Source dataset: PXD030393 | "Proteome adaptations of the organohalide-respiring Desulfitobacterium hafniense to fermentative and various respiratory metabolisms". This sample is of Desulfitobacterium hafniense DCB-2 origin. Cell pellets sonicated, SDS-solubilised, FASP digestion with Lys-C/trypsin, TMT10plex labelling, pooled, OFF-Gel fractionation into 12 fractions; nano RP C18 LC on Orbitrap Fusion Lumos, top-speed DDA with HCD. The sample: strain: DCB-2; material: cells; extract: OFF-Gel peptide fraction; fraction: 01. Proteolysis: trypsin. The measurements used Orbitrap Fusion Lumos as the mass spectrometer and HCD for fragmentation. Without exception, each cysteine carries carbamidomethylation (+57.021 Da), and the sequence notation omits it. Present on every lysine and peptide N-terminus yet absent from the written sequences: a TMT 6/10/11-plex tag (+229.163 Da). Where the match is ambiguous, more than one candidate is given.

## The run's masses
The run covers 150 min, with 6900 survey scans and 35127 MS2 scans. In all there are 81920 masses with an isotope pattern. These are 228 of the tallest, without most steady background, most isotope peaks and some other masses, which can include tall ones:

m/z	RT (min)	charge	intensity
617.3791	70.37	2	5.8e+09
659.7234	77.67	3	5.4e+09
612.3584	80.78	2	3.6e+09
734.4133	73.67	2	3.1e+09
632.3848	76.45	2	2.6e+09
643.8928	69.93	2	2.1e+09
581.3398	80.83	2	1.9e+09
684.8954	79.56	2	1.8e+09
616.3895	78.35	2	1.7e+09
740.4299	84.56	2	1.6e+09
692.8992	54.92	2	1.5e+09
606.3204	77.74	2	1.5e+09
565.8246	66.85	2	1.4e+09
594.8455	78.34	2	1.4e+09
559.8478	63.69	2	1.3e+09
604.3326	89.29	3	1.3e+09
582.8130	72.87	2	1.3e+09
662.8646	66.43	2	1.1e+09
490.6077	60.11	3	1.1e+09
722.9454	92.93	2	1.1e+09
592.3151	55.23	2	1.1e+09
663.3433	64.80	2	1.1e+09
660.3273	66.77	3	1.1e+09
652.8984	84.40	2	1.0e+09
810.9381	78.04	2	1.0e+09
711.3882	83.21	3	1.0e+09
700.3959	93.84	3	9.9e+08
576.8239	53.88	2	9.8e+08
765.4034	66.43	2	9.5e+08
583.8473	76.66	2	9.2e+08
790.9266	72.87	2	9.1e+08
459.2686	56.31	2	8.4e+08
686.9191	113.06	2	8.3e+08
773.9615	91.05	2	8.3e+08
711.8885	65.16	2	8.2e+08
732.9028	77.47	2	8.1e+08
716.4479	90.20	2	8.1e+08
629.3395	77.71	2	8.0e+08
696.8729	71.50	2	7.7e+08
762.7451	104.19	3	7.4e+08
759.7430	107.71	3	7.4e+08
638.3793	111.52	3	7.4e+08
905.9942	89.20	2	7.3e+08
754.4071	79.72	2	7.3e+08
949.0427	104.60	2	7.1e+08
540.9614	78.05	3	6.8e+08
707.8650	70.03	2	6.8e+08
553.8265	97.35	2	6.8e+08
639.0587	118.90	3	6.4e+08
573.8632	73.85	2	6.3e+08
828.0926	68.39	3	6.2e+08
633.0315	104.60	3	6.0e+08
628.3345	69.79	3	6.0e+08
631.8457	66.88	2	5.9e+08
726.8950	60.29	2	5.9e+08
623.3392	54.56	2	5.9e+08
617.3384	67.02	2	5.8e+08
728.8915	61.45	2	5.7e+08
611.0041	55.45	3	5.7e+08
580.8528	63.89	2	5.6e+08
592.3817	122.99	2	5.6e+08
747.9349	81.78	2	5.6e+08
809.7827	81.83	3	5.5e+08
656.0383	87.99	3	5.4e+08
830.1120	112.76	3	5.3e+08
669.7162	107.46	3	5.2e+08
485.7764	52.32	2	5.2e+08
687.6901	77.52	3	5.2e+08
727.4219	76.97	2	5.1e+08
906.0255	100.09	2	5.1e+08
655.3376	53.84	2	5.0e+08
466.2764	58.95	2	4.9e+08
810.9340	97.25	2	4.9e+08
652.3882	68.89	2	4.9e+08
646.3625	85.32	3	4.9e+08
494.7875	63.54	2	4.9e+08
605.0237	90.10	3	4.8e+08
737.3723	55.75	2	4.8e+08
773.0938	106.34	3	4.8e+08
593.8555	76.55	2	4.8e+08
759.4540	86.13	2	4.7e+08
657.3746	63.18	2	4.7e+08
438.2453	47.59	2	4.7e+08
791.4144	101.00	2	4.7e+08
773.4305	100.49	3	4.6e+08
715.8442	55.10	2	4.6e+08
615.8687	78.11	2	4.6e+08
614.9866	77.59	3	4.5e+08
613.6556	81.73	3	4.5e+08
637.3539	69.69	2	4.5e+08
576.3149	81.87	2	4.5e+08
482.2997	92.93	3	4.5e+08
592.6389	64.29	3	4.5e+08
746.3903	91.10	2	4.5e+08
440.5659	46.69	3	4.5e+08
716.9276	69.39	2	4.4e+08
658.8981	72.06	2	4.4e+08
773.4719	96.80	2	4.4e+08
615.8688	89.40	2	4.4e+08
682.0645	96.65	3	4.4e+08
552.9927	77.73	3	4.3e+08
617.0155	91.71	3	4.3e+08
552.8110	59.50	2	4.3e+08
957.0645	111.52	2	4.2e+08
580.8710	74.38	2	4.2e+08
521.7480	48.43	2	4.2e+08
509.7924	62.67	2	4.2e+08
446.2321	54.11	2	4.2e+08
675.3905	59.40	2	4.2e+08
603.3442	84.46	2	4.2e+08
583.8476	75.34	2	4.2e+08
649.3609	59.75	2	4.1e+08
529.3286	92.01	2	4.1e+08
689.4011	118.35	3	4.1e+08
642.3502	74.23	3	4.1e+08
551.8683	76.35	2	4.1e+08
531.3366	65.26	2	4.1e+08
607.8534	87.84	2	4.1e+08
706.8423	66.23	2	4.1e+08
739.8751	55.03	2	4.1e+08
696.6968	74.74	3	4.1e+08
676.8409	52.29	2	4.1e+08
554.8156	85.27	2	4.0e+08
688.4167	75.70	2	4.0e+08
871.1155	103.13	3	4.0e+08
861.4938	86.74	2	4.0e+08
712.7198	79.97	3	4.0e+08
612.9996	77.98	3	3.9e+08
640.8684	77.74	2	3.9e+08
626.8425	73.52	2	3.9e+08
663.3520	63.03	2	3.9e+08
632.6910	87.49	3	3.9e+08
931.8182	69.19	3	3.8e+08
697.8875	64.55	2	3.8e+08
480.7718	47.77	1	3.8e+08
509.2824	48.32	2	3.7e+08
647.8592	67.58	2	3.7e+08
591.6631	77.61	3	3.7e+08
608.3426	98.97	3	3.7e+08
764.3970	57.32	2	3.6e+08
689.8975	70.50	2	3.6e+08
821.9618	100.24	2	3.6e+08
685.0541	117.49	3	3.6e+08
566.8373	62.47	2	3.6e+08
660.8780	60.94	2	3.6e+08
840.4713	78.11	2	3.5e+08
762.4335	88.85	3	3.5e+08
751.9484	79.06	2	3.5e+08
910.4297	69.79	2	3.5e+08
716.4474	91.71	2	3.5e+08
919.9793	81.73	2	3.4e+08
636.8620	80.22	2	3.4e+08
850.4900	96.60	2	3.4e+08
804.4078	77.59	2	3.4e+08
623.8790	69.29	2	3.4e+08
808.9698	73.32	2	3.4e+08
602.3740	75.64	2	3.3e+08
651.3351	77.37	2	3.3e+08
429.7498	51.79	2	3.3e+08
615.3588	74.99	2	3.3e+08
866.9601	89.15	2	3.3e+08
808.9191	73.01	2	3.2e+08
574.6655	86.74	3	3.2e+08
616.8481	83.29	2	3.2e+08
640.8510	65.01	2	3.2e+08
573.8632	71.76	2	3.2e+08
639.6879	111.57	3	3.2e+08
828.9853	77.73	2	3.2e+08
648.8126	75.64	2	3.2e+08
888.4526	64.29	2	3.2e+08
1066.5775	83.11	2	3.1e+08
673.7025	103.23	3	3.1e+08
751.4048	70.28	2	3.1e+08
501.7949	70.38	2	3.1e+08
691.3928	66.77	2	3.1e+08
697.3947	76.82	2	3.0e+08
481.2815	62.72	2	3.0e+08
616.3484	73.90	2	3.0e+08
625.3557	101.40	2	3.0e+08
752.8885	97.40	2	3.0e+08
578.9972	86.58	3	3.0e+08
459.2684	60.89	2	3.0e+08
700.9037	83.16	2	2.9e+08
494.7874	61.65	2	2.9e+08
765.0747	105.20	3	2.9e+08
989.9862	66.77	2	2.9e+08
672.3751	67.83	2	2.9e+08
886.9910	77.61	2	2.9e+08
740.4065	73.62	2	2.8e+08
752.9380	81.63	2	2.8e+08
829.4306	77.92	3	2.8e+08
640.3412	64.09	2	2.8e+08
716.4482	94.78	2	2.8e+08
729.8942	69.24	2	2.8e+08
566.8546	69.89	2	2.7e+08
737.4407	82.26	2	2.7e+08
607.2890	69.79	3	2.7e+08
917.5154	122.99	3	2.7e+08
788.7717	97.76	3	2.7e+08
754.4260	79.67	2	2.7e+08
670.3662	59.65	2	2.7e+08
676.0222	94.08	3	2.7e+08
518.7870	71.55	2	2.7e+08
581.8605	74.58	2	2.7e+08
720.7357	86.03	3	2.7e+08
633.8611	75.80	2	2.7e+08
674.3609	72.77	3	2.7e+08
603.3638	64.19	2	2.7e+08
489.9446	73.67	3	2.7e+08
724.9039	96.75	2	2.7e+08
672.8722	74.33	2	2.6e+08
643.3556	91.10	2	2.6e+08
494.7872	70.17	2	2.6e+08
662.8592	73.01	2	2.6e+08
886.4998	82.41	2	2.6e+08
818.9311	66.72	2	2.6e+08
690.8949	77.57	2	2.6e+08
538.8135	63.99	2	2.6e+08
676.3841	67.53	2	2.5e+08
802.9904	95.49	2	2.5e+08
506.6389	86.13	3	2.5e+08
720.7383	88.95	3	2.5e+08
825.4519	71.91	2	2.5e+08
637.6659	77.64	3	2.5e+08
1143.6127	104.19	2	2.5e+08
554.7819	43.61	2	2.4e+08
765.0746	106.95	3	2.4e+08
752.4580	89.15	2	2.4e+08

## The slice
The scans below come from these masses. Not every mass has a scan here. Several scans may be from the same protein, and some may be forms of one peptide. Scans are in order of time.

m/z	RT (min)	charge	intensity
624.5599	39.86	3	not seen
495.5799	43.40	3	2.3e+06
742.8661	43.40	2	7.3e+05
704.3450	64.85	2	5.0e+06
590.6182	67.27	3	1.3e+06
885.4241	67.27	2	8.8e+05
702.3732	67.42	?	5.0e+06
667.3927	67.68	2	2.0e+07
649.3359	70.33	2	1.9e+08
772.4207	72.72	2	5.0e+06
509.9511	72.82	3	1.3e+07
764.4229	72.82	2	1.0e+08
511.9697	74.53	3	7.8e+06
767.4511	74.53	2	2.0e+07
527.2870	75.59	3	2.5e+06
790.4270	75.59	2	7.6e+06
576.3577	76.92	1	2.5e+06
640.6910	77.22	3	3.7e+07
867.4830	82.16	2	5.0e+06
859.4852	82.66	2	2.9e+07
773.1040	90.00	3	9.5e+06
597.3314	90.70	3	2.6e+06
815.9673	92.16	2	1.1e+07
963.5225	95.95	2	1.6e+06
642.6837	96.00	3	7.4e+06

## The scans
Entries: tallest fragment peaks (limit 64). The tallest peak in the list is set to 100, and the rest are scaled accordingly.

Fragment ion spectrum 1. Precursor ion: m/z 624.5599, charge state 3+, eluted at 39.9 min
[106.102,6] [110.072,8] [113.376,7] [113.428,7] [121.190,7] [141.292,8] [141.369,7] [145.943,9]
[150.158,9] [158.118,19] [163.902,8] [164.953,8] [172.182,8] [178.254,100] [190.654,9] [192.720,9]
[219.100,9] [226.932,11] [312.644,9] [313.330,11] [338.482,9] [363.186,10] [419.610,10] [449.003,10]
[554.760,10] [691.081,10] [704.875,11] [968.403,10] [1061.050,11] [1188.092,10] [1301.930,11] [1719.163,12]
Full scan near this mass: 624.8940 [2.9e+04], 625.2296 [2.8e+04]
Matched peaks: none made
Sequence: unassigned

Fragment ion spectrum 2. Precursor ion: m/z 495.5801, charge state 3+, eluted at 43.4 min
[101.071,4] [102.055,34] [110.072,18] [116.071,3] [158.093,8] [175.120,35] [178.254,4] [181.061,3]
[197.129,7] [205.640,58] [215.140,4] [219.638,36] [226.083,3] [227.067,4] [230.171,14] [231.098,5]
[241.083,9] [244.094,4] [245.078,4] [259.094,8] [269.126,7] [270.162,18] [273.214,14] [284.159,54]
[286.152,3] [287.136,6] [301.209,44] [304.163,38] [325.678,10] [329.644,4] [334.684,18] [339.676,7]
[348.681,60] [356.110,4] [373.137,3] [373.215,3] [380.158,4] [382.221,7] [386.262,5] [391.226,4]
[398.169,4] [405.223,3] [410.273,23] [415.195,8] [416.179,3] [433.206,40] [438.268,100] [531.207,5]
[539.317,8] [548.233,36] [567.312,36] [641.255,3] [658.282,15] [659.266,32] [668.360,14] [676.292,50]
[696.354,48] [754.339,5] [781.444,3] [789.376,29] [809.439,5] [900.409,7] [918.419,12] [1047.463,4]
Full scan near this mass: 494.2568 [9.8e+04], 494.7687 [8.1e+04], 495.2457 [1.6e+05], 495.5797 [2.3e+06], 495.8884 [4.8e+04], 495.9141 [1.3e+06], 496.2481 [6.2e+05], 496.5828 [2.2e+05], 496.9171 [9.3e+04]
Matched peaks: y1 = 175.120; y2 = 304.163; y3 = 433.206; y4 = 548.233; y5 = 676.292; y6 = 789.376; y7 = 918.419; y8 = 1047.463; b1 = 301.209; b2 = 438.268; b2(2+) = 219.638; b3 = 567.312; b3(2+) = 284.159; b4 = 696.354; b4(2+) = 348.681; b5 = 809.439; b5(2+) = 405.223; y1-NH3 = 158.093; y2-H2O = 286.152; y2-NH3 = 287.136; y3-H2O = 415.195; y3-NH3 = 416.179; y4-NH3 = 531.207; y5-H2O = 658.282; y5-NH3 = 659.266; y5-H2O(2+) = 329.644; y7-H2O = 900.409; b4-H2O(2+) = 339.676; a1 = 273.214; a2 = 410.273; a3 = 539.317; a4 = 668.360; a5 = 781.444; int(DE-H2O) = 227.067; int(EE-CO) = 231.098; int(EE-H2O) = 241.083; int(QD) = 244.094; int(DE) = 245.078; int(EE) = 259.094; int(QDE) = 373.137; imm(Q) = 101.071; imm(E) = 102.055; imm(H) = 110.072; cleaved tag = 230.171
Sequence: AHEEIQDEER
Posterior probability: 99%
Alternative assignments: none in contention

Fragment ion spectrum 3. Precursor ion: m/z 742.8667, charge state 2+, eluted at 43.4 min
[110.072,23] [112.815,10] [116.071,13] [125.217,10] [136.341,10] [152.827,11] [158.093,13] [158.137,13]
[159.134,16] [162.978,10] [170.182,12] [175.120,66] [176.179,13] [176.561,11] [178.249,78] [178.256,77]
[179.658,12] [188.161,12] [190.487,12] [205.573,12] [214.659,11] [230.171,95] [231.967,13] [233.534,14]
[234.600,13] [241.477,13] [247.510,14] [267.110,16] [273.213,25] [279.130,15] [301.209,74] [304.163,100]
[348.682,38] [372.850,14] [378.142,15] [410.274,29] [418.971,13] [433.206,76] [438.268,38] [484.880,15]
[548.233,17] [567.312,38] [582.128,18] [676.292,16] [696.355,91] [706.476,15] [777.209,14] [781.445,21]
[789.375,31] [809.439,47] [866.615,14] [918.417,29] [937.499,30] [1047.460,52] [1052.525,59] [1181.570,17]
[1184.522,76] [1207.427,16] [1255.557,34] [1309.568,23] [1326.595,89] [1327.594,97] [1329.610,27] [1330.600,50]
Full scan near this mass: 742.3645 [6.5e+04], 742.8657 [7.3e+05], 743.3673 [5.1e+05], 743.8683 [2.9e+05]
The same neutral mass as scan 2, in a different charge state and at about the same time. Recurring here: scan 2's y1, y2, y3, y4, y5, y6, y7 and y8.
Matched peaks: y1 = 175.120; y2 = 304.163; y3 = 433.206; y4 = 548.233; y5 = 676.292; y6 = 789.375; y7 = 918.417; y8 = 1047.460; y9 = 1184.522; b1 = 301.209; b2 = 438.268; b3 = 567.312; b4 = 696.355; b5 = 809.439; b6 = 937.499; b7 = 1052.525; b8 = 1181.570; y1-NH3 = 158.093; a1 = 273.213; a2 = 410.274; a5 = 781.445; int(HE) = 267.110; imm(H) = 110.072; cleaved tag = 230.171
Sequence: AHEEIQDEER
Posterior probability: 99%
Alternative assignments: none in contention

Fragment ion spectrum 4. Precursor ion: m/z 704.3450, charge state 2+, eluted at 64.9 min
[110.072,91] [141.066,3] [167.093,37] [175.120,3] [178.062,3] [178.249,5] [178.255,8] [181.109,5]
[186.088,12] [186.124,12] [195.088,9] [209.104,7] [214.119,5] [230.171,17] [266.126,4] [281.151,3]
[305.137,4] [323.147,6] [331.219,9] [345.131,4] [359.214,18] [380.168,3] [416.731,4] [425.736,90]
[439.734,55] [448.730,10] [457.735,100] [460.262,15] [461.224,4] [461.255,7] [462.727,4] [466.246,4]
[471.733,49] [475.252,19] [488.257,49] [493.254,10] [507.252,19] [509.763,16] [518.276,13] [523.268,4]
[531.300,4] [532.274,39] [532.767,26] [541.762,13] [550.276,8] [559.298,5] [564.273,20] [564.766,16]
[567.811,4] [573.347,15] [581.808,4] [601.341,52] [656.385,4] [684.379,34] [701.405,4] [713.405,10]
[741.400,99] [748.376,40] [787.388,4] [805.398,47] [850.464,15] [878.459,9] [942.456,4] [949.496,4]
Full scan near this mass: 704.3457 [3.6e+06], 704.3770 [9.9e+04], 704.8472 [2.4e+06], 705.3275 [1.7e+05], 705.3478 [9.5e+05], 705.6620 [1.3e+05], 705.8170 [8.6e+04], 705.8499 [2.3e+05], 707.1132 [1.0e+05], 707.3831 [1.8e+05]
Matched peaks: y2 = 281.151; b1 = 359.214; b2 = 488.257; b3 = 601.341; b4 = 748.376; b5 = 805.398; b6 = 942.456; b6(2+) = 471.733; b7(2+) = 507.252; b8(2+) = 564.273; b4-CH4SO = 684.379; b5-CH4SO = 741.400; b5-H2O = 787.388; b6-CH4SO = 878.459; b6-H2O(2+) = 462.727; b7-CH4SO = 949.496; a1 = 331.219; a2 = 460.262; a3 = 573.347; int(GHA) = 266.126; int(HAN) = 323.147; int(GHAN) = 380.168; imm(H) = 110.072; cleaved tag = 230.171
Sequence: EELM(+15.99)GHANVY
Posterior probability: 99%
Alternative assignments: none in contention

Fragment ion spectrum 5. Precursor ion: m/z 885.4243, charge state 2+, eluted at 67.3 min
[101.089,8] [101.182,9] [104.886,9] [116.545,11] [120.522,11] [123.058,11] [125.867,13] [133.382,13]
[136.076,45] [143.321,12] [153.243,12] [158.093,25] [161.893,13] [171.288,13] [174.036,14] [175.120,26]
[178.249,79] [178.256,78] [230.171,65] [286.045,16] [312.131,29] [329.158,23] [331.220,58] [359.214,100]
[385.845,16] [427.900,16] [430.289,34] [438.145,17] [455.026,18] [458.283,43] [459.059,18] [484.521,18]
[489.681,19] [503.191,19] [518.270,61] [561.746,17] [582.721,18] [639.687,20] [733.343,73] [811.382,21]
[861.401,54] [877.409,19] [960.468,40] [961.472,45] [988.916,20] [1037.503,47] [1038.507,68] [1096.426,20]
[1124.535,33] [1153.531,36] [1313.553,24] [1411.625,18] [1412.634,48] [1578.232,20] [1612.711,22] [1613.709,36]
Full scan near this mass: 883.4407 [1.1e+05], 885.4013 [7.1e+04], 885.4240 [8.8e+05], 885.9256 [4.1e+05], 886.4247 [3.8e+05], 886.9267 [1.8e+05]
Matched peaks: y1 = 175.120; y5 = 518.270; y9 = 1037.503; y12 = 1411.625; b1 = 359.214; b2 = 458.283; b4 = 733.343; b5 = 861.401; b6 = 960.468; y1-NH3 = 158.093; y3-NH3 = 329.158; a1 = 331.220; a2 = 430.289; int(VCDQ) = 503.191; imm(Y) = 136.076; cleaved tag = 230.171; b6+i = 961.472
Sequence: EVCDQVYEATNGR
Posterior probability: 99%
Alternative assignments: none in contention

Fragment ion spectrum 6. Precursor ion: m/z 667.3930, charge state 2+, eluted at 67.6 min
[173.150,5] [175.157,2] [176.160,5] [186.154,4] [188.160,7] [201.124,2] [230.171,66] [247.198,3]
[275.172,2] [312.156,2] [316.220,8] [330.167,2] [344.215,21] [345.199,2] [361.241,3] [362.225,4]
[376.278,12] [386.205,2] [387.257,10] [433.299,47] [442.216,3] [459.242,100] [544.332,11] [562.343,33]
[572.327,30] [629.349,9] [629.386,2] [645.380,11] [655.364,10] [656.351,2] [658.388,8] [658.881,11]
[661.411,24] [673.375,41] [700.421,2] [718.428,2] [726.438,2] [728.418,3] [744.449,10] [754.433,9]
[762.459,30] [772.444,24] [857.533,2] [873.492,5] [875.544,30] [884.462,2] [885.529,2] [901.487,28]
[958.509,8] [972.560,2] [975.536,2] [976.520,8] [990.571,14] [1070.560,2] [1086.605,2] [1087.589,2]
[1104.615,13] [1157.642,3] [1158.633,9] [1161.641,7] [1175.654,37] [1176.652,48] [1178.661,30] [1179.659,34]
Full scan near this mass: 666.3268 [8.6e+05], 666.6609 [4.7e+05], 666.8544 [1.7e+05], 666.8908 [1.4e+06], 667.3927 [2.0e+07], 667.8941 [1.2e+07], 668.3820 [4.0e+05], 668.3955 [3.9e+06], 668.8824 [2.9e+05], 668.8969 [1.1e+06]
Matched peaks: y1 = 376.278; y2 = 433.299; y3 = 562.343; y4 = 661.411; y5 = 762.459; y6 = 875.544; y7 = 990.571; b1 = 344.215; b2 = 459.242; b3 = 572.327; b4 = 673.375; b5 = 772.444; b6 = 901.487; b7 = 958.509; y5-H2O = 744.449; y6-H2O = 857.533; y7-H2O = 972.560; b2-NH3 = 442.216; b4-H2O = 655.364; b4-NH3 = 656.351; b5-H2O = 754.433; b6-NH3 = 884.462; a1 = 316.220; a3 = 544.332; a4 = 645.380; a6 = 873.492; precursor-H2O(2+) = 658.388; precursor-NH3(2+) = 658.881; int(TV) = 201.124; int(DLT-H2O) = 312.156; int(DLT) = 330.167; cleaved tag = 230.171
Sequence: NDLTVEGK
Posterior probability: 99%
Alternative assignments: none in contention

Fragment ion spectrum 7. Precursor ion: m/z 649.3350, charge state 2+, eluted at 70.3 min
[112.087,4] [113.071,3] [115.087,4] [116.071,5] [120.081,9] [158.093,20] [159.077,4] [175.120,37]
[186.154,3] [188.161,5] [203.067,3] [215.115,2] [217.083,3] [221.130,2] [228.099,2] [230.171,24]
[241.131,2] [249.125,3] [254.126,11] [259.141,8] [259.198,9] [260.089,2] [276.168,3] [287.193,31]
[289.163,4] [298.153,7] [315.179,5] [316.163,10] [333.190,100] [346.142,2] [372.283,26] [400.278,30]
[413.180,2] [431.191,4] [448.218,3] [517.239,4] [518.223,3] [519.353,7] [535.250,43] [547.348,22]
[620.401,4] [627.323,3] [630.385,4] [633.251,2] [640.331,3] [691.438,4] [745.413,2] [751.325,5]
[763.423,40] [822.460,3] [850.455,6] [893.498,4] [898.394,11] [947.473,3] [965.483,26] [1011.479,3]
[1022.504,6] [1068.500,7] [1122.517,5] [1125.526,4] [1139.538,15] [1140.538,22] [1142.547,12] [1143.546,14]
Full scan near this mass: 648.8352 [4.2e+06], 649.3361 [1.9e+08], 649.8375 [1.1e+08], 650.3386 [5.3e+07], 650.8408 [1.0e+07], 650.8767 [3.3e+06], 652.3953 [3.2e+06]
Matched peaks: y1 = 175.120; y2 = 276.168; y3 = 333.190; y4 = 448.218; y5 = 535.250; y7 = 751.325; y8 = 898.394; y9 = 1011.479; b1 = 287.193; b2 = 400.278; b3 = 547.348; b5 = 763.423; b6 = 850.455; b7 = 965.483; b8 = 1022.504; y1-NH3 = 158.093; y2-NH3 = 259.141; y3-H2O = 315.179; y3-NH3 = 316.163; y4-NH3 = 431.191; y5-H2O = 517.239; y5-NH3 = 518.223; y6-NH3 = 633.251; b4-H2O = 630.385; b5-H2O = 745.413; b7-H2O = 947.473; a1 = 259.198; a2 = 372.283; a3 = 519.353; a6 = 822.460; precursor-H2O(2+) = 640.331; int(GT) = 159.077; int(DS) = 203.067; int(TD) = 217.083; int(FT-CO) = 221.130; int(FT) = 249.125; int(SDG) = 260.089; imm(R-NH3) = 112.087; imm(F) = 120.081; cleaved tag = 230.171
Sequence: GIFTDSDGTR
Posterior probability: 99%
Alternative assignments: none in contention

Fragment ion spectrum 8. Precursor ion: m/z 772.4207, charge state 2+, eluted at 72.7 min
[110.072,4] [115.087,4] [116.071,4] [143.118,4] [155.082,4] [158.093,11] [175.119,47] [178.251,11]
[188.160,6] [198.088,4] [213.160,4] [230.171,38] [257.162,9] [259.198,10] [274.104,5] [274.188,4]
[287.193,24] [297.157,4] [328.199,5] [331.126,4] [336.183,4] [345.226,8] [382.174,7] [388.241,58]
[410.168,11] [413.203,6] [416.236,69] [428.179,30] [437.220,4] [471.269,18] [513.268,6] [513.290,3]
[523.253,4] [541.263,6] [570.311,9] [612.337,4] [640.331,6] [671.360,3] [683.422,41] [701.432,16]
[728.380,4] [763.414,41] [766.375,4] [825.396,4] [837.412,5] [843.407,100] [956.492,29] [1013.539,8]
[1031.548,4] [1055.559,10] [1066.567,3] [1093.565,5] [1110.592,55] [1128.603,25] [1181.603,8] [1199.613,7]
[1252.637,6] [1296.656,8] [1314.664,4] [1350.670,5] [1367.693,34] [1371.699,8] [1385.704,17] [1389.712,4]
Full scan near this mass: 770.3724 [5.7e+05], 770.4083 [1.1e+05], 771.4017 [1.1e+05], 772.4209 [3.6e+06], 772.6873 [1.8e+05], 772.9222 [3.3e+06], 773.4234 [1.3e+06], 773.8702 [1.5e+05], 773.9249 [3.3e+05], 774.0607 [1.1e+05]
Matched peaks: none made
Sequence: none found

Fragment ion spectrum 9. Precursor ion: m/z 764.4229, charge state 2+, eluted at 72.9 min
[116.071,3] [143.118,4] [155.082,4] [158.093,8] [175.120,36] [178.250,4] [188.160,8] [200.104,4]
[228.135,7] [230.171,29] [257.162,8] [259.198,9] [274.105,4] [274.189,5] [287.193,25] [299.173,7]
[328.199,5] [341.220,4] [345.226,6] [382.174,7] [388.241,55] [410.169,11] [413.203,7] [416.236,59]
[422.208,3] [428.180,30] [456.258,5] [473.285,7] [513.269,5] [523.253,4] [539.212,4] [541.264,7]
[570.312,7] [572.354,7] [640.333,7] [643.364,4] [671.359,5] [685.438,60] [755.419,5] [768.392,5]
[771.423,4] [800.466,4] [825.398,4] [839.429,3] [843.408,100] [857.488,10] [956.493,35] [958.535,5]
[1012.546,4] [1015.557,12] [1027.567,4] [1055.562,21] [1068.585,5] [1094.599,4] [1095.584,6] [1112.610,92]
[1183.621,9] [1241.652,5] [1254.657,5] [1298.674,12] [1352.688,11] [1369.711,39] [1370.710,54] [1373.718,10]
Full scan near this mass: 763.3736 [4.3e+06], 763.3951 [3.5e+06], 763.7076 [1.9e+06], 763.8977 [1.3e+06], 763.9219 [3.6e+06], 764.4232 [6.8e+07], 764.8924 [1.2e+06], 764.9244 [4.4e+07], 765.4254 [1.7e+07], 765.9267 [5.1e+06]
Matched peaks: y1 = 175.120; y2 = 274.189; y3 = 345.226; y4 = 473.285; y5 = 572.354; y6 = 685.438; y7 = 800.466; y8 = 857.488; y9 = 958.535; y10 = 1015.557; y11 = 1112.610; y12 = 1241.652; b1 = 287.193; b2 = 416.236; b4 = 570.312; b5 = 671.359; b7 = 843.408; b8 = 956.493; b9 = 1055.562; b10 = 1183.621; b11 = 1254.657; y1-NH3 = 158.093; y2-NH3 = 257.162; y3-NH3 = 328.199; y4-NH3 = 456.258; y11-H2O = 1094.599; y11-NH3 = 1095.584; b7-H2O = 825.398; a1 = 259.198; a2 = 388.241; a5 = 643.364; a9 = 1027.567; precursor-H2O(2+) = 755.419; int(PG) = 155.082; int(QA) = 200.104; int(VQ) = 228.135; int(TGD) = 274.105; int(VQA) = 299.173; int(IVQ) = 341.220; int(PGTGD) = 428.180; int(PGTGDI) = 541.264; cleaved tag = 230.171
Sequence: GEPGTGDIVQAVR
Posterior probability: 99%
Alternative assignments: none in contention

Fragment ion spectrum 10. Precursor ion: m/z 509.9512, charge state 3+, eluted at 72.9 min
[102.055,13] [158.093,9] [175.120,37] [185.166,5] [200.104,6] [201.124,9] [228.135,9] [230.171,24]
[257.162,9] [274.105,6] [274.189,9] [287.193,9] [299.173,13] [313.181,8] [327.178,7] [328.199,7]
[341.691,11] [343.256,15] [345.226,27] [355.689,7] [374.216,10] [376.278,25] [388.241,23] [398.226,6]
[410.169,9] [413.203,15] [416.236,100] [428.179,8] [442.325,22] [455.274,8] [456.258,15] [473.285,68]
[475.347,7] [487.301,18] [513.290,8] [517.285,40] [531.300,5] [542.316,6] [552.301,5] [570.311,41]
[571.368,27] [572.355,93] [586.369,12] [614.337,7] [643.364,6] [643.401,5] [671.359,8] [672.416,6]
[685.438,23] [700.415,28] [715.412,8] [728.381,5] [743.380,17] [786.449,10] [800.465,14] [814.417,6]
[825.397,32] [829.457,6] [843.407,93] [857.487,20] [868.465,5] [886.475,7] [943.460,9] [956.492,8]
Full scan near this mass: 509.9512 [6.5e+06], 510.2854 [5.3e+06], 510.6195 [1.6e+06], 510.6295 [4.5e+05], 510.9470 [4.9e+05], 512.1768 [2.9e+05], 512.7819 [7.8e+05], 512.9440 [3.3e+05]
The same neutral mass as scan 9, in a different charge state and at about the same time. Shared peaks include that scan's y1, y2, y3, y4, y5, y6, y7 and y8.
Matched peaks: y1 = 175.120; y2 = 274.189; y3 = 345.226; y4 = 473.285; y5 = 572.355; y6 = 685.438; y7 = 800.465; y8 = 857.487; b1 = 287.193; b2 = 416.236; b3 = 513.290; b4 = 570.311; b5 = 671.359; b6 = 728.381; b7 = 843.407; b8 = 956.492; y1-NH3 = 158.093; y2-NH3 = 257.162; y3-NH3 = 328.199; y4-H2O = 455.274; y4-NH3 = 456.258; b2-H2O = 398.226; b4-H2O = 552.301; b7-H2O = 825.397; a2 = 388.241; a4 = 542.316; a5 = 643.364; int(QA) = 200.104; int(VQ) = 228.135; int(TGD) = 274.105; int(VQA) = 299.173; int(PGTGD) = 428.179; imm(E) = 102.055; cleaved tag = 230.171
Sequence: GEPGTGDIVQAVR
Posterior probability: 99%
Alternative assignments: none in contention
Apparently also in the isolation window: TADPEAEVLAQR, 3+, precursor 510.28. Ions: y3 = 374.216; y4 = 487.301; b3 = 517.285; y5 = 586.369; b4 = 614.337; y6 = 715.412; b5 = 743.380; y7 = 786.449; b6 = 814.417; b7 = 943.460

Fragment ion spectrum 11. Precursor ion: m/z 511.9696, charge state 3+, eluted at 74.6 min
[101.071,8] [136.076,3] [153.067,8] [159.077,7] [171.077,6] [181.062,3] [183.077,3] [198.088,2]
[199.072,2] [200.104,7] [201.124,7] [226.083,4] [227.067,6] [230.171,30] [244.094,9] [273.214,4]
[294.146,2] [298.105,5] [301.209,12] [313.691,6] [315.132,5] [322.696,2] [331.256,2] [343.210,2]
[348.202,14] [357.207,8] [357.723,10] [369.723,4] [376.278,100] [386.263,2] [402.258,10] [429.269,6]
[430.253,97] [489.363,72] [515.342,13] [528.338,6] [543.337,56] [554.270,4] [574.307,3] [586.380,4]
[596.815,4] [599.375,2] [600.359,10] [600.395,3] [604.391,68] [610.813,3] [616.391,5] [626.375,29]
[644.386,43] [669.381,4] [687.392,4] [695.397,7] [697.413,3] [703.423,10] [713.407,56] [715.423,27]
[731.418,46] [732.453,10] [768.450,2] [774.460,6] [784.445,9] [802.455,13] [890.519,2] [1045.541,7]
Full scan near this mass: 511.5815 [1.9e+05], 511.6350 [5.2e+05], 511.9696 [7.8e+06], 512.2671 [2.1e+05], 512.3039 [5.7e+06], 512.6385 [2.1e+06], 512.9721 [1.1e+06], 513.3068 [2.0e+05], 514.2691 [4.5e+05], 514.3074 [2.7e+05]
Matched peaks: y1 = 376.278; y2 = 489.363; y3 = 604.391; y4 = 732.453; y6 = 890.519; b1 = 301.209; b2 = 430.253; b3 = 543.337; b4 = 644.386; b5 = 731.418; b6 = 802.455; b8 = 1045.541; y3-H2O = 586.380; y4-NH3 = 715.423; y4-H2O(2+) = 357.723; b4-H2O = 626.375; b5-H2O = 713.407; b6-H2O = 784.445; a1 = 273.214; a2 = 402.258; a3 = 515.342; a4 = 616.391; a5 = 703.423; a6 = 774.460; int(SA) = 159.077; int(AQ) = 200.104; int(QD) = 244.094; int(AQD) = 315.132; imm(Q) = 101.071; cleaved tag = 230.171
Sequence: AEITSAQDLK
Posterior probability: 99%
Alternative assignments: none in contention

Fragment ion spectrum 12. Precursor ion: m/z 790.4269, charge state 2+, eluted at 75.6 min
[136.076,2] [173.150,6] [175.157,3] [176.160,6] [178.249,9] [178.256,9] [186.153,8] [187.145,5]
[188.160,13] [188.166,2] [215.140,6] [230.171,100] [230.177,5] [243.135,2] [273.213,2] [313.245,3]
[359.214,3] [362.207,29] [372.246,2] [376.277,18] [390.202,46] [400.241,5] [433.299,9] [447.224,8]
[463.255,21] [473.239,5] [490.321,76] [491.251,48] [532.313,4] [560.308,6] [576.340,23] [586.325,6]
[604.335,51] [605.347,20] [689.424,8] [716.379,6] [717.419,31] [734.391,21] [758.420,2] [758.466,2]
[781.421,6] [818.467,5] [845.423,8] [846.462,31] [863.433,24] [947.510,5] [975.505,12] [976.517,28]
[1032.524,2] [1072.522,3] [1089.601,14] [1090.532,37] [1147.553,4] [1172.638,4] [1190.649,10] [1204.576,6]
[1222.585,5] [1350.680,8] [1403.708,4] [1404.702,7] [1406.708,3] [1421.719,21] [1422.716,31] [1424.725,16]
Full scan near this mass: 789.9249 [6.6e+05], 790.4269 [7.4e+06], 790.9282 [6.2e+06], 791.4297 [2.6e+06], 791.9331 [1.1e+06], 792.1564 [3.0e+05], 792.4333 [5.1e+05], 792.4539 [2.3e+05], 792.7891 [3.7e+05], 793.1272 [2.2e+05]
Matched peaks: y1 = 376.277; y2 = 433.299; y3 = 490.321; y4 = 605.347; y5 = 734.391; y6 = 863.433; y7 = 976.517; y8 = 1089.601; y9 = 1190.649; b1 = 390.202; b2 = 491.251; b3 = 604.335; b4 = 717.419; b5 = 846.462; b6 = 975.505; b7 = 1090.532; b8 = 1147.553; b9 = 1204.576; y5-H2O = 716.379; y6-H2O = 845.423; y9-H2O = 1172.638; b2-H2O = 473.239; b3-H2O = 586.325; b7-H2O = 1072.522; a1 = 362.207; a2 = 463.255; a3 = 576.340; a4 = 689.424; a5 = 818.467; a6 = 947.510; precursor-H2O(2+) = 781.421; int(TL-CO) = 187.145; int(TL) = 215.140; int(LE) = 243.135; cleaved tag = 230.171
Sequence: CTLLEEDGGK
Posterior probability: 99%
Alternative assignments: none in contention

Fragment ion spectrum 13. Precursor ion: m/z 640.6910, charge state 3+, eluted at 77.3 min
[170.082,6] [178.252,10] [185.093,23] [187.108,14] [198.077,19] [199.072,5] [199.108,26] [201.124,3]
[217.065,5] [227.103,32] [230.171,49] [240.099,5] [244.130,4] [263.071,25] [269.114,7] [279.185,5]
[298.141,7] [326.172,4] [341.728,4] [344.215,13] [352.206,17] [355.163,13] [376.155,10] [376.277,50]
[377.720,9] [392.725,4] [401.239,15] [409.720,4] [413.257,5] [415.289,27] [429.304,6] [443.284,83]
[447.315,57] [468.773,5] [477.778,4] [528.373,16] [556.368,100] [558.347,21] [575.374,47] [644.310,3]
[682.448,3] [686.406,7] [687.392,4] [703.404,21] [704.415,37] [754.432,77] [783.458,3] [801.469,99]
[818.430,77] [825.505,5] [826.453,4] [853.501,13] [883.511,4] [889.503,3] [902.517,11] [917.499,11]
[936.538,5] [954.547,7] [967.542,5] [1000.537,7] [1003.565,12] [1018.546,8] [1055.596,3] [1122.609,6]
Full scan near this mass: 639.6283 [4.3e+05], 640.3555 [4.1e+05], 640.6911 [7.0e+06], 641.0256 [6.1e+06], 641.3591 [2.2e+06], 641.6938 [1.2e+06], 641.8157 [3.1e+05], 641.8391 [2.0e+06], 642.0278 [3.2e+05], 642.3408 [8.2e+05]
Matched peaks: y1 = 376.277; y2 = 447.315; y3 = 575.374; y4 = 704.415; y5 = 801.469; y5(2+) = 401.239; y6 = 902.517; y7 = 1003.565; b2 = 344.215; b3 = 443.284; b4 = 556.368; b5 = 703.404; b6 = 818.430; b7 = 917.499; b8 = 1018.546; y2-H2O = 429.304; y3-NH3 = 558.347; y4-H2O = 686.406; y4-NH3 = 687.392; y5-H2O = 783.458; y5-NH3(2+) = 392.725; b6-CH4SO = 754.432; b7-CH4SO = 853.501; b8-CH4SO = 954.547; b8-H2O = 1000.537; b9-CH4SO = 1055.596; a3 = 415.289; a4 = 528.373; a7 = 889.503; int(TP) = 199.108; int(VT) = 201.124; int(PE) = 227.103; int(M(+15.99)D) = 263.071; int(PEQ) = 355.163; int(IM(+15.99)D) = 376.155; cleaved tag = 230.171
Sequence: GGVIM(+15.99)DVTTPEQAK
Posterior probability: 99%
Alternative assignments: none in contention

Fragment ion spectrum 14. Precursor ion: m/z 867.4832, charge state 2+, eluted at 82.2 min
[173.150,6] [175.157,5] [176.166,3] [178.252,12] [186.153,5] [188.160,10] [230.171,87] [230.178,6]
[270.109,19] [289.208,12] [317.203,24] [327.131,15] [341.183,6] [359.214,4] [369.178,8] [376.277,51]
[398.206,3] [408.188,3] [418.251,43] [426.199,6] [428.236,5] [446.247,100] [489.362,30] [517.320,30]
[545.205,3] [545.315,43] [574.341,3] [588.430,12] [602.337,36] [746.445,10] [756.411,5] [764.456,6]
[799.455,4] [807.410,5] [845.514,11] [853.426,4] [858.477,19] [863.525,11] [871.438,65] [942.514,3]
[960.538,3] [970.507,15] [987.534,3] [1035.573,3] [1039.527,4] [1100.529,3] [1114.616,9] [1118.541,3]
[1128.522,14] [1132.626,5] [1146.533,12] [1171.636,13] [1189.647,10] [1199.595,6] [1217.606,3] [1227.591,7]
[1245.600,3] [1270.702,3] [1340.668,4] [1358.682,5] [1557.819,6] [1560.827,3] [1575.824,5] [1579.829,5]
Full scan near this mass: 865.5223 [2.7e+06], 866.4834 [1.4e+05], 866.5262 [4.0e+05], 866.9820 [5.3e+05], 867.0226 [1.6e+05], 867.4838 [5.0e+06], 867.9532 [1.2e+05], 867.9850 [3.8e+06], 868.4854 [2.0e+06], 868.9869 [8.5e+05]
Matched peaks: none made
Sequence: unknown

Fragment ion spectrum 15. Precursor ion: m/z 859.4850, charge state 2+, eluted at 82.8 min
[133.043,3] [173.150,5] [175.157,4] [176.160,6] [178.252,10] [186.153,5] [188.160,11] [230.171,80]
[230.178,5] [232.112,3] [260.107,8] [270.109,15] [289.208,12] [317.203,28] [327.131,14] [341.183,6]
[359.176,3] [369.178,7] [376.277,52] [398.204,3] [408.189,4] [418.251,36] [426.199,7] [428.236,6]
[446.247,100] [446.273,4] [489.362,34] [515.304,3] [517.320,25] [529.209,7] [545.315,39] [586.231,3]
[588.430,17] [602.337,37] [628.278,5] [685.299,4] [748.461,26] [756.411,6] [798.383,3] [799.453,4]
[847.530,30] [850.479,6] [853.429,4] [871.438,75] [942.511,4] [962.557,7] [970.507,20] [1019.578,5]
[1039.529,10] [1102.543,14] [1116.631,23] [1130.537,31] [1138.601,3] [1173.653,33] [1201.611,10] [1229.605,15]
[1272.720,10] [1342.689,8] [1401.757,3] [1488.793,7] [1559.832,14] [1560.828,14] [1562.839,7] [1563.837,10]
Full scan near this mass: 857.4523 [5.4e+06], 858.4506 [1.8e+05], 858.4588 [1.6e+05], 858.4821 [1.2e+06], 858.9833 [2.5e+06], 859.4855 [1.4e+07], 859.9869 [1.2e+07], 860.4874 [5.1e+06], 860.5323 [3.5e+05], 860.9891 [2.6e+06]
Matched peaks: y1 = 376.277; y2 = 489.362; y3 = 588.430; y4 = 748.461; y5 = 847.530; y6 = 962.557; y7 = 1019.578; y8 = 1116.631; y9 = 1173.653; y10 = 1272.720; y11 = 1401.757; b1 = 317.203; b2 = 446.247; b3 = 545.315; b4 = 602.337; b6 = 756.411; b7 = 871.438; b8 = 970.507; b9 = 1130.537; b10 = 1229.605; b11 = 1342.689; b2-H2O = 428.236; b7-H2O = 853.429; a1 = 289.208; a2 = 418.251; a3 = 517.320; a8 = 942.511; a9 = 1102.543; a10 = 1201.611; precursor-H2O(2+) = 850.479; int(VC-CO) = 232.112; int(VC) = 260.107; int(PGD) = 270.109; int(GPGD) = 327.131; int(VCV) = 359.176; int(PGDV) = 369.178; int(PGDVC) = 529.209; int(PGDVCV) = 628.278; imm(C(cam)) = 133.043; cleaved tag = 230.171
Sequence: SEVGPGDVCVIK
Posterior probability: 99%
Alternative assignments: none in contention

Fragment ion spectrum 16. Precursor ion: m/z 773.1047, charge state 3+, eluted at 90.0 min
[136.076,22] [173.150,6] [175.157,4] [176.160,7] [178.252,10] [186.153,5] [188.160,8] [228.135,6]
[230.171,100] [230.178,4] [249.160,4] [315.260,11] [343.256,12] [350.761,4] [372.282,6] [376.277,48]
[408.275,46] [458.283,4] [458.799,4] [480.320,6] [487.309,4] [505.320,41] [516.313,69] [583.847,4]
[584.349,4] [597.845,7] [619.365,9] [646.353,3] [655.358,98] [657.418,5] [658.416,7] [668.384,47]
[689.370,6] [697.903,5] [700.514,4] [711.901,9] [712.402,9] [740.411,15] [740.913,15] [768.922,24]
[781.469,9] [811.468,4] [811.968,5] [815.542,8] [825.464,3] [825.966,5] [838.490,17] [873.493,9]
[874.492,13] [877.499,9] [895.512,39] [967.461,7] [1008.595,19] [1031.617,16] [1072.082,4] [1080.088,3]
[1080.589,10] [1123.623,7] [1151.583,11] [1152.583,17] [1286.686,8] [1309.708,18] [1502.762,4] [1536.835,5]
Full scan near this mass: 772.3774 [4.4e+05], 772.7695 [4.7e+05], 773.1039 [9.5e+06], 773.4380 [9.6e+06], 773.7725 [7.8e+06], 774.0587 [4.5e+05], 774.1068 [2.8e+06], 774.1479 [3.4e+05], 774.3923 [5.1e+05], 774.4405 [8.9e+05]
Matched peaks: y1 = 376.277; y2 = 505.320; y3 = 668.384; y4 = 781.469; y5 = 838.490; y6 = 895.512; y7 = 1008.595; y8 = 1123.623; y9 = 1286.686; y11 = 1502.762; b1 = 343.256; b2 = 700.514; b2(2+) = 350.761; b3 = 815.542; b3(2+) = 408.275; b4(2+) = 458.799; b5 = 1031.617; b5(2+) = 516.313; b6(2+) = 597.845; b7 = 1309.708; b7(2+) = 655.358; b8(2+) = 711.901; b9(2+) = 740.411; b10 = 1536.835; b10(2+) = 768.922; b11(2+) = 825.464; y2-H2O = 487.309; y6-H2O = 877.499; b7-H2O(2+) = 646.353; a1 = 315.260; int(LGG) = 228.135; int(KDTD) = 689.370; imm(Y) = 136.076; cleaved tag = 230.171; b8(2+)+i = 712.402; b9(2+)+i = 740.913; b11(2+)+i = 825.966
Sequence: IKDTDYDLGGLYEK
Posterior probability: 99%
Alternative assignments: none in contention

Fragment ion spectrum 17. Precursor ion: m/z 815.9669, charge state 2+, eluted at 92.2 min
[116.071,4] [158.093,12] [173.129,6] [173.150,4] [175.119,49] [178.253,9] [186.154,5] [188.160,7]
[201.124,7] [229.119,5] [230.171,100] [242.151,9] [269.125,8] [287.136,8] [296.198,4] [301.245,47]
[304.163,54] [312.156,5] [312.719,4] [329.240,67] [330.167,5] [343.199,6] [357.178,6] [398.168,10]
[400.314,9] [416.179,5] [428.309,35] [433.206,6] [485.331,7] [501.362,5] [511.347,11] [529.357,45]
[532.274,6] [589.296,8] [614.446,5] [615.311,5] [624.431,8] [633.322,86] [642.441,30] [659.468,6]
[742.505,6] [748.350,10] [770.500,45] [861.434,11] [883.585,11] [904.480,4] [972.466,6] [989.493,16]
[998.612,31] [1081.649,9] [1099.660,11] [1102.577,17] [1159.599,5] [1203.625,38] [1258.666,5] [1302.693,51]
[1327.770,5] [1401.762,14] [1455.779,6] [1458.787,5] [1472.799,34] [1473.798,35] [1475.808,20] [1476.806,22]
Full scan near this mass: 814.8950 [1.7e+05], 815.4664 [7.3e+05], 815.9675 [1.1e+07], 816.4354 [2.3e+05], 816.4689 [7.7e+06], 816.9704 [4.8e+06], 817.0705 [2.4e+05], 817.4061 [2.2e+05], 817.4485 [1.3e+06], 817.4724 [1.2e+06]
Matched peaks: y1 = 175.119; y2 = 304.163; y3 = 433.206; y4 = 532.274; y5 = 633.322; y6 = 748.350; y7 = 861.434; y8 = 989.493; y9 = 1102.577; y10 = 1203.625; y11 = 1302.693; b1 = 329.240; b2 = 428.309; b3 = 529.357; b4 = 642.441; b5 = 770.500; b6 = 883.585; b7 = 998.612; b8 = 1099.660; b10 = 1327.770; y1-NH3 = 158.093; y2-NH3 = 287.136; y3-NH3 = 416.179; y5-H2O = 615.311; y8-NH3 = 972.466; b3-H2O = 511.347; b4-H2O = 624.431; b8-H2O = 1081.649; a1 = 301.245; a2 = 400.314; a3 = 501.362; a4 = 614.446; a5 = 742.505; int(VT-CO) = 173.129; int(VT) = 201.124; int(LD) = 229.119; int(LQ) = 242.151; int(LDT-H2O) = 312.156; int(LDT) = 330.167; int(TLQ) = 343.199; int(QLD) = 357.178; cleaved tag = 230.171
Sequence: VVTLQLDTVEER
Posterior probability: 99%
Alternative assignments: none in contention

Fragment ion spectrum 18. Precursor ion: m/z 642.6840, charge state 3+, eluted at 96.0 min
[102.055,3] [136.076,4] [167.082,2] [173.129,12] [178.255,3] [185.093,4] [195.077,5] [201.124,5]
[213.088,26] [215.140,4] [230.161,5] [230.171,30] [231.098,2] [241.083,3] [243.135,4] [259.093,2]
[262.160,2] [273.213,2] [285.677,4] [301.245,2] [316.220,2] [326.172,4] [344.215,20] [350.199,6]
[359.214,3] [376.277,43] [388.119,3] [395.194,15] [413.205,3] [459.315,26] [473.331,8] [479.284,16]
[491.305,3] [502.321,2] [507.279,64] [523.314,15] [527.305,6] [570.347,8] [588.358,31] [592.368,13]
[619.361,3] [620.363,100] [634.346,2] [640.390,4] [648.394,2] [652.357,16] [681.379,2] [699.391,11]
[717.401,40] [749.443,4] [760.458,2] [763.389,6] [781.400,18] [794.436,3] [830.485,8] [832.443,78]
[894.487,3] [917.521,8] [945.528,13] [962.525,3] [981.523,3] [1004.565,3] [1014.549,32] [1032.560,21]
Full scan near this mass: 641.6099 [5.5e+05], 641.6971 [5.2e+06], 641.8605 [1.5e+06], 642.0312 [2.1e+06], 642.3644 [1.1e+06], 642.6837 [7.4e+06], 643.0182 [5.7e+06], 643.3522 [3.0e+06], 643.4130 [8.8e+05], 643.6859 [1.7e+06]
Matched peaks: y1 = 376.277; y2 = 523.314; y2(2+) = 262.160; y3 = 652.357; y4 = 781.400; y5 = 894.487; y6 = 981.523; b1 = 344.215; b2 = 507.279; b3 = 620.363; b5 = 832.443; b6 = 945.528; b7 = 1032.560; y2-CH4SO = 459.315; y2-CH4SO(2+) = 230.161; y3-CH4SO = 588.358; y3-H2O = 634.346; y4-CH4SO = 717.401; y4-H2O = 763.389; y5-CH4SO = 830.485; y6-CH4SO = 917.521; b7-H2O = 1014.549; a1 = 316.220; a2 = 479.284; a3 = 592.368; a7 = 1004.565; int(LS-CO) = 173.129; int(PD-CO) = 185.093; int(LS) = 201.124; int(PD) = 213.088; int(IE-CO) = 215.140; int(EE-CO) = 231.098; int(EE-H2O) = 241.083; int(IE) = 243.135; int(EE) = 259.093; int(LPD) = 326.172; int(PDLS) = 413.205; imm(E) = 102.055; imm(Y) = 136.076; cleaved tag = 230.171
Sequence: NYLPDLSIEEM(+15.99)K
Posterior probability: 99%
Alternative assignments: none in contention

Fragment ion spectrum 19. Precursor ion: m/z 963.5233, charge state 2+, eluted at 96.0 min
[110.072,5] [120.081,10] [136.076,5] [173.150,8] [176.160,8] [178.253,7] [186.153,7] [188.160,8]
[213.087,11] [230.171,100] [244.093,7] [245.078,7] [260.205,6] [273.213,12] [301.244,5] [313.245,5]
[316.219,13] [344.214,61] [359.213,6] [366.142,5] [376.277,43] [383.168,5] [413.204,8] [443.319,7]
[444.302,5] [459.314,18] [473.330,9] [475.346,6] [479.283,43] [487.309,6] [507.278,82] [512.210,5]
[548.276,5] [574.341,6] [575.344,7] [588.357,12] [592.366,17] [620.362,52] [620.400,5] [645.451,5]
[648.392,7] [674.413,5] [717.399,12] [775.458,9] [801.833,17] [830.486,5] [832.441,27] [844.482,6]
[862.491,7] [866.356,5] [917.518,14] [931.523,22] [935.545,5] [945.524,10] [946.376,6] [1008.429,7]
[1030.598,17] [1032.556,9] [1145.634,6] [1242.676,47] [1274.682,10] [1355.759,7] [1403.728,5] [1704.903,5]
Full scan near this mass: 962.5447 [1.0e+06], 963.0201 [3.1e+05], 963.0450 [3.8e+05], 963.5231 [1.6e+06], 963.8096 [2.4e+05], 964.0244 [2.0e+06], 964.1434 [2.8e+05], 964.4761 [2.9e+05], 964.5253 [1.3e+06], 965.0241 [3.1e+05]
Same neutral mass as scan 18, in a different charge state and at about the same time. Shared peaks include that scan's b1, b2, b3, b5, b6, b7 and y1.
Matched peaks: y1 = 376.277; b1 = 344.214; b2 = 507.278; b3 = 620.362; b5 = 832.441; b6 = 945.524; b7 = 1032.556; b8 = 1145.634; b9 = 1274.682; b10 = 1403.728; y2-CH4SO = 459.314; y3-CH4SO = 588.357; y4-CH4SO = 717.399; y5-CH4SO = 830.486; y6-CH4SO = 917.518; y7-CH4SO = 1030.598; y9-CH4SO = 1242.676; y10-CH4SO = 1355.759; a1 = 316.219; a2 = 479.283; a3 = 592.366; precursor-CH4SO(2+) = 931.523; int(PD) = 213.087; int(PDLS) = 413.204; imm(Y) = 136.076; cleaved tag = 230.171
Sequence: NYLPDLSIEEM(+15.99)K
Posterior probability: 99%
Alternative assignments: none in contention

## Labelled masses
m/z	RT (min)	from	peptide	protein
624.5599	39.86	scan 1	unknown	-
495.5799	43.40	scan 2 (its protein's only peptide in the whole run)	AHEEIQDEER	Major facilitator superfamily MFS_1 (B8G114) (rests on one peptide)
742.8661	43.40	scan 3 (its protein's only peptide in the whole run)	AHEEIQDEER	Major facilitator superfamily MFS_1 (B8G114) (rests on one peptide)
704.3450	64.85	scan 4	EELM(+15.99)GHANVY	Cupin 2 conserved barrel domain protein (B8FWW6)
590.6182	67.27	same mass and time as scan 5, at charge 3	EVCDQVYEATNGR	TRAP dicarboxylate transporter-DctP subunit (B8G183)
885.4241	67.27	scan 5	EVCDQVYEATNGR	TRAP dicarboxylate transporter-DctP subunit (B8G183)
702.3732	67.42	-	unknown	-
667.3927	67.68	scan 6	NDLTVEGK	lipoate--protein ligase (B8FYJ4)
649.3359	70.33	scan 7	GIFTDSDGTR	Cupin 2 conserved barrel domain protein (B8FWW6)
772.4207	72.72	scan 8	unknown	-
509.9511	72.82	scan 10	GEPGTGDIVQAVR	pdxS
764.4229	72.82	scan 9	GEPGTGDIVQAVR	pdxS
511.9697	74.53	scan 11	AEITSAQDLK	TRAP dicarboxylate transporter-DctP subunit (B8G183)
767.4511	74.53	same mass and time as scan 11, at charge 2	AEITSAQDLK	TRAP dicarboxylate transporter-DctP subunit (B8G183)
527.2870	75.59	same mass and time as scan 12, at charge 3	CTLLEEDGGK	lipoate--protein ligase (B8FYJ4)
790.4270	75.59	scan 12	CTLLEEDGGK	lipoate--protein ligase (B8FYJ4)
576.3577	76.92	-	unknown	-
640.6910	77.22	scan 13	GGVIM(+15.99)DVTTPEQAK	pdxS
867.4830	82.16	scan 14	unknown	-
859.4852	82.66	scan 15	SEVGPGDVCVIK	Cupin 2 conserved barrel domain protein (B8FWW6)
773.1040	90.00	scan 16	IKDTDYDLGGLYEK	lipoate--protein ligase (B8FYJ4)
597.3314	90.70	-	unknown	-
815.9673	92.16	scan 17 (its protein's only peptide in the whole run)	VVTLQLDTVEER	YbbR family protein (B8FX10) (rests on one peptide)
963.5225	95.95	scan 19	NYLPDLSIEEM(+15.99)K	lipoate--protein ligase (B8FYJ4)
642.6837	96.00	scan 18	NYLPDLSIEEM(+15.99)K	lipoate--protein ligase (B8FYJ4)

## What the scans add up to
- Scans 4, 7 and 15: 3 peptides of Cupin 2 conserved barrel domain protein (Dhaf_0788, B8FWW6). These scans cover residues 29-38 and 68-89 of its 114 residues.
- Scans 5 and 11: 2 peptides of TRAP dicarboxylate transporter-DctP subunit (Dhaf_1241, B8G183). These scans cover residues 63-75 and 287-296 of its 385 residues.
- Scans 6, 12, 16, 18 and 19: 4 peptides of lipoate--protein ligase (Dhaf_2894, B8FYJ4). These scans cover residues 61-70, 125-132, 189-200 and 220-233 of its 334 residues.
- Scans 9, 10 and 13: 2 peptides of Pyridoxal 5'-phosphate synthase subunit PdxS (pdxS, B8FZR3). These scans cover residues 18-31 and 149-161 of its 291 residues.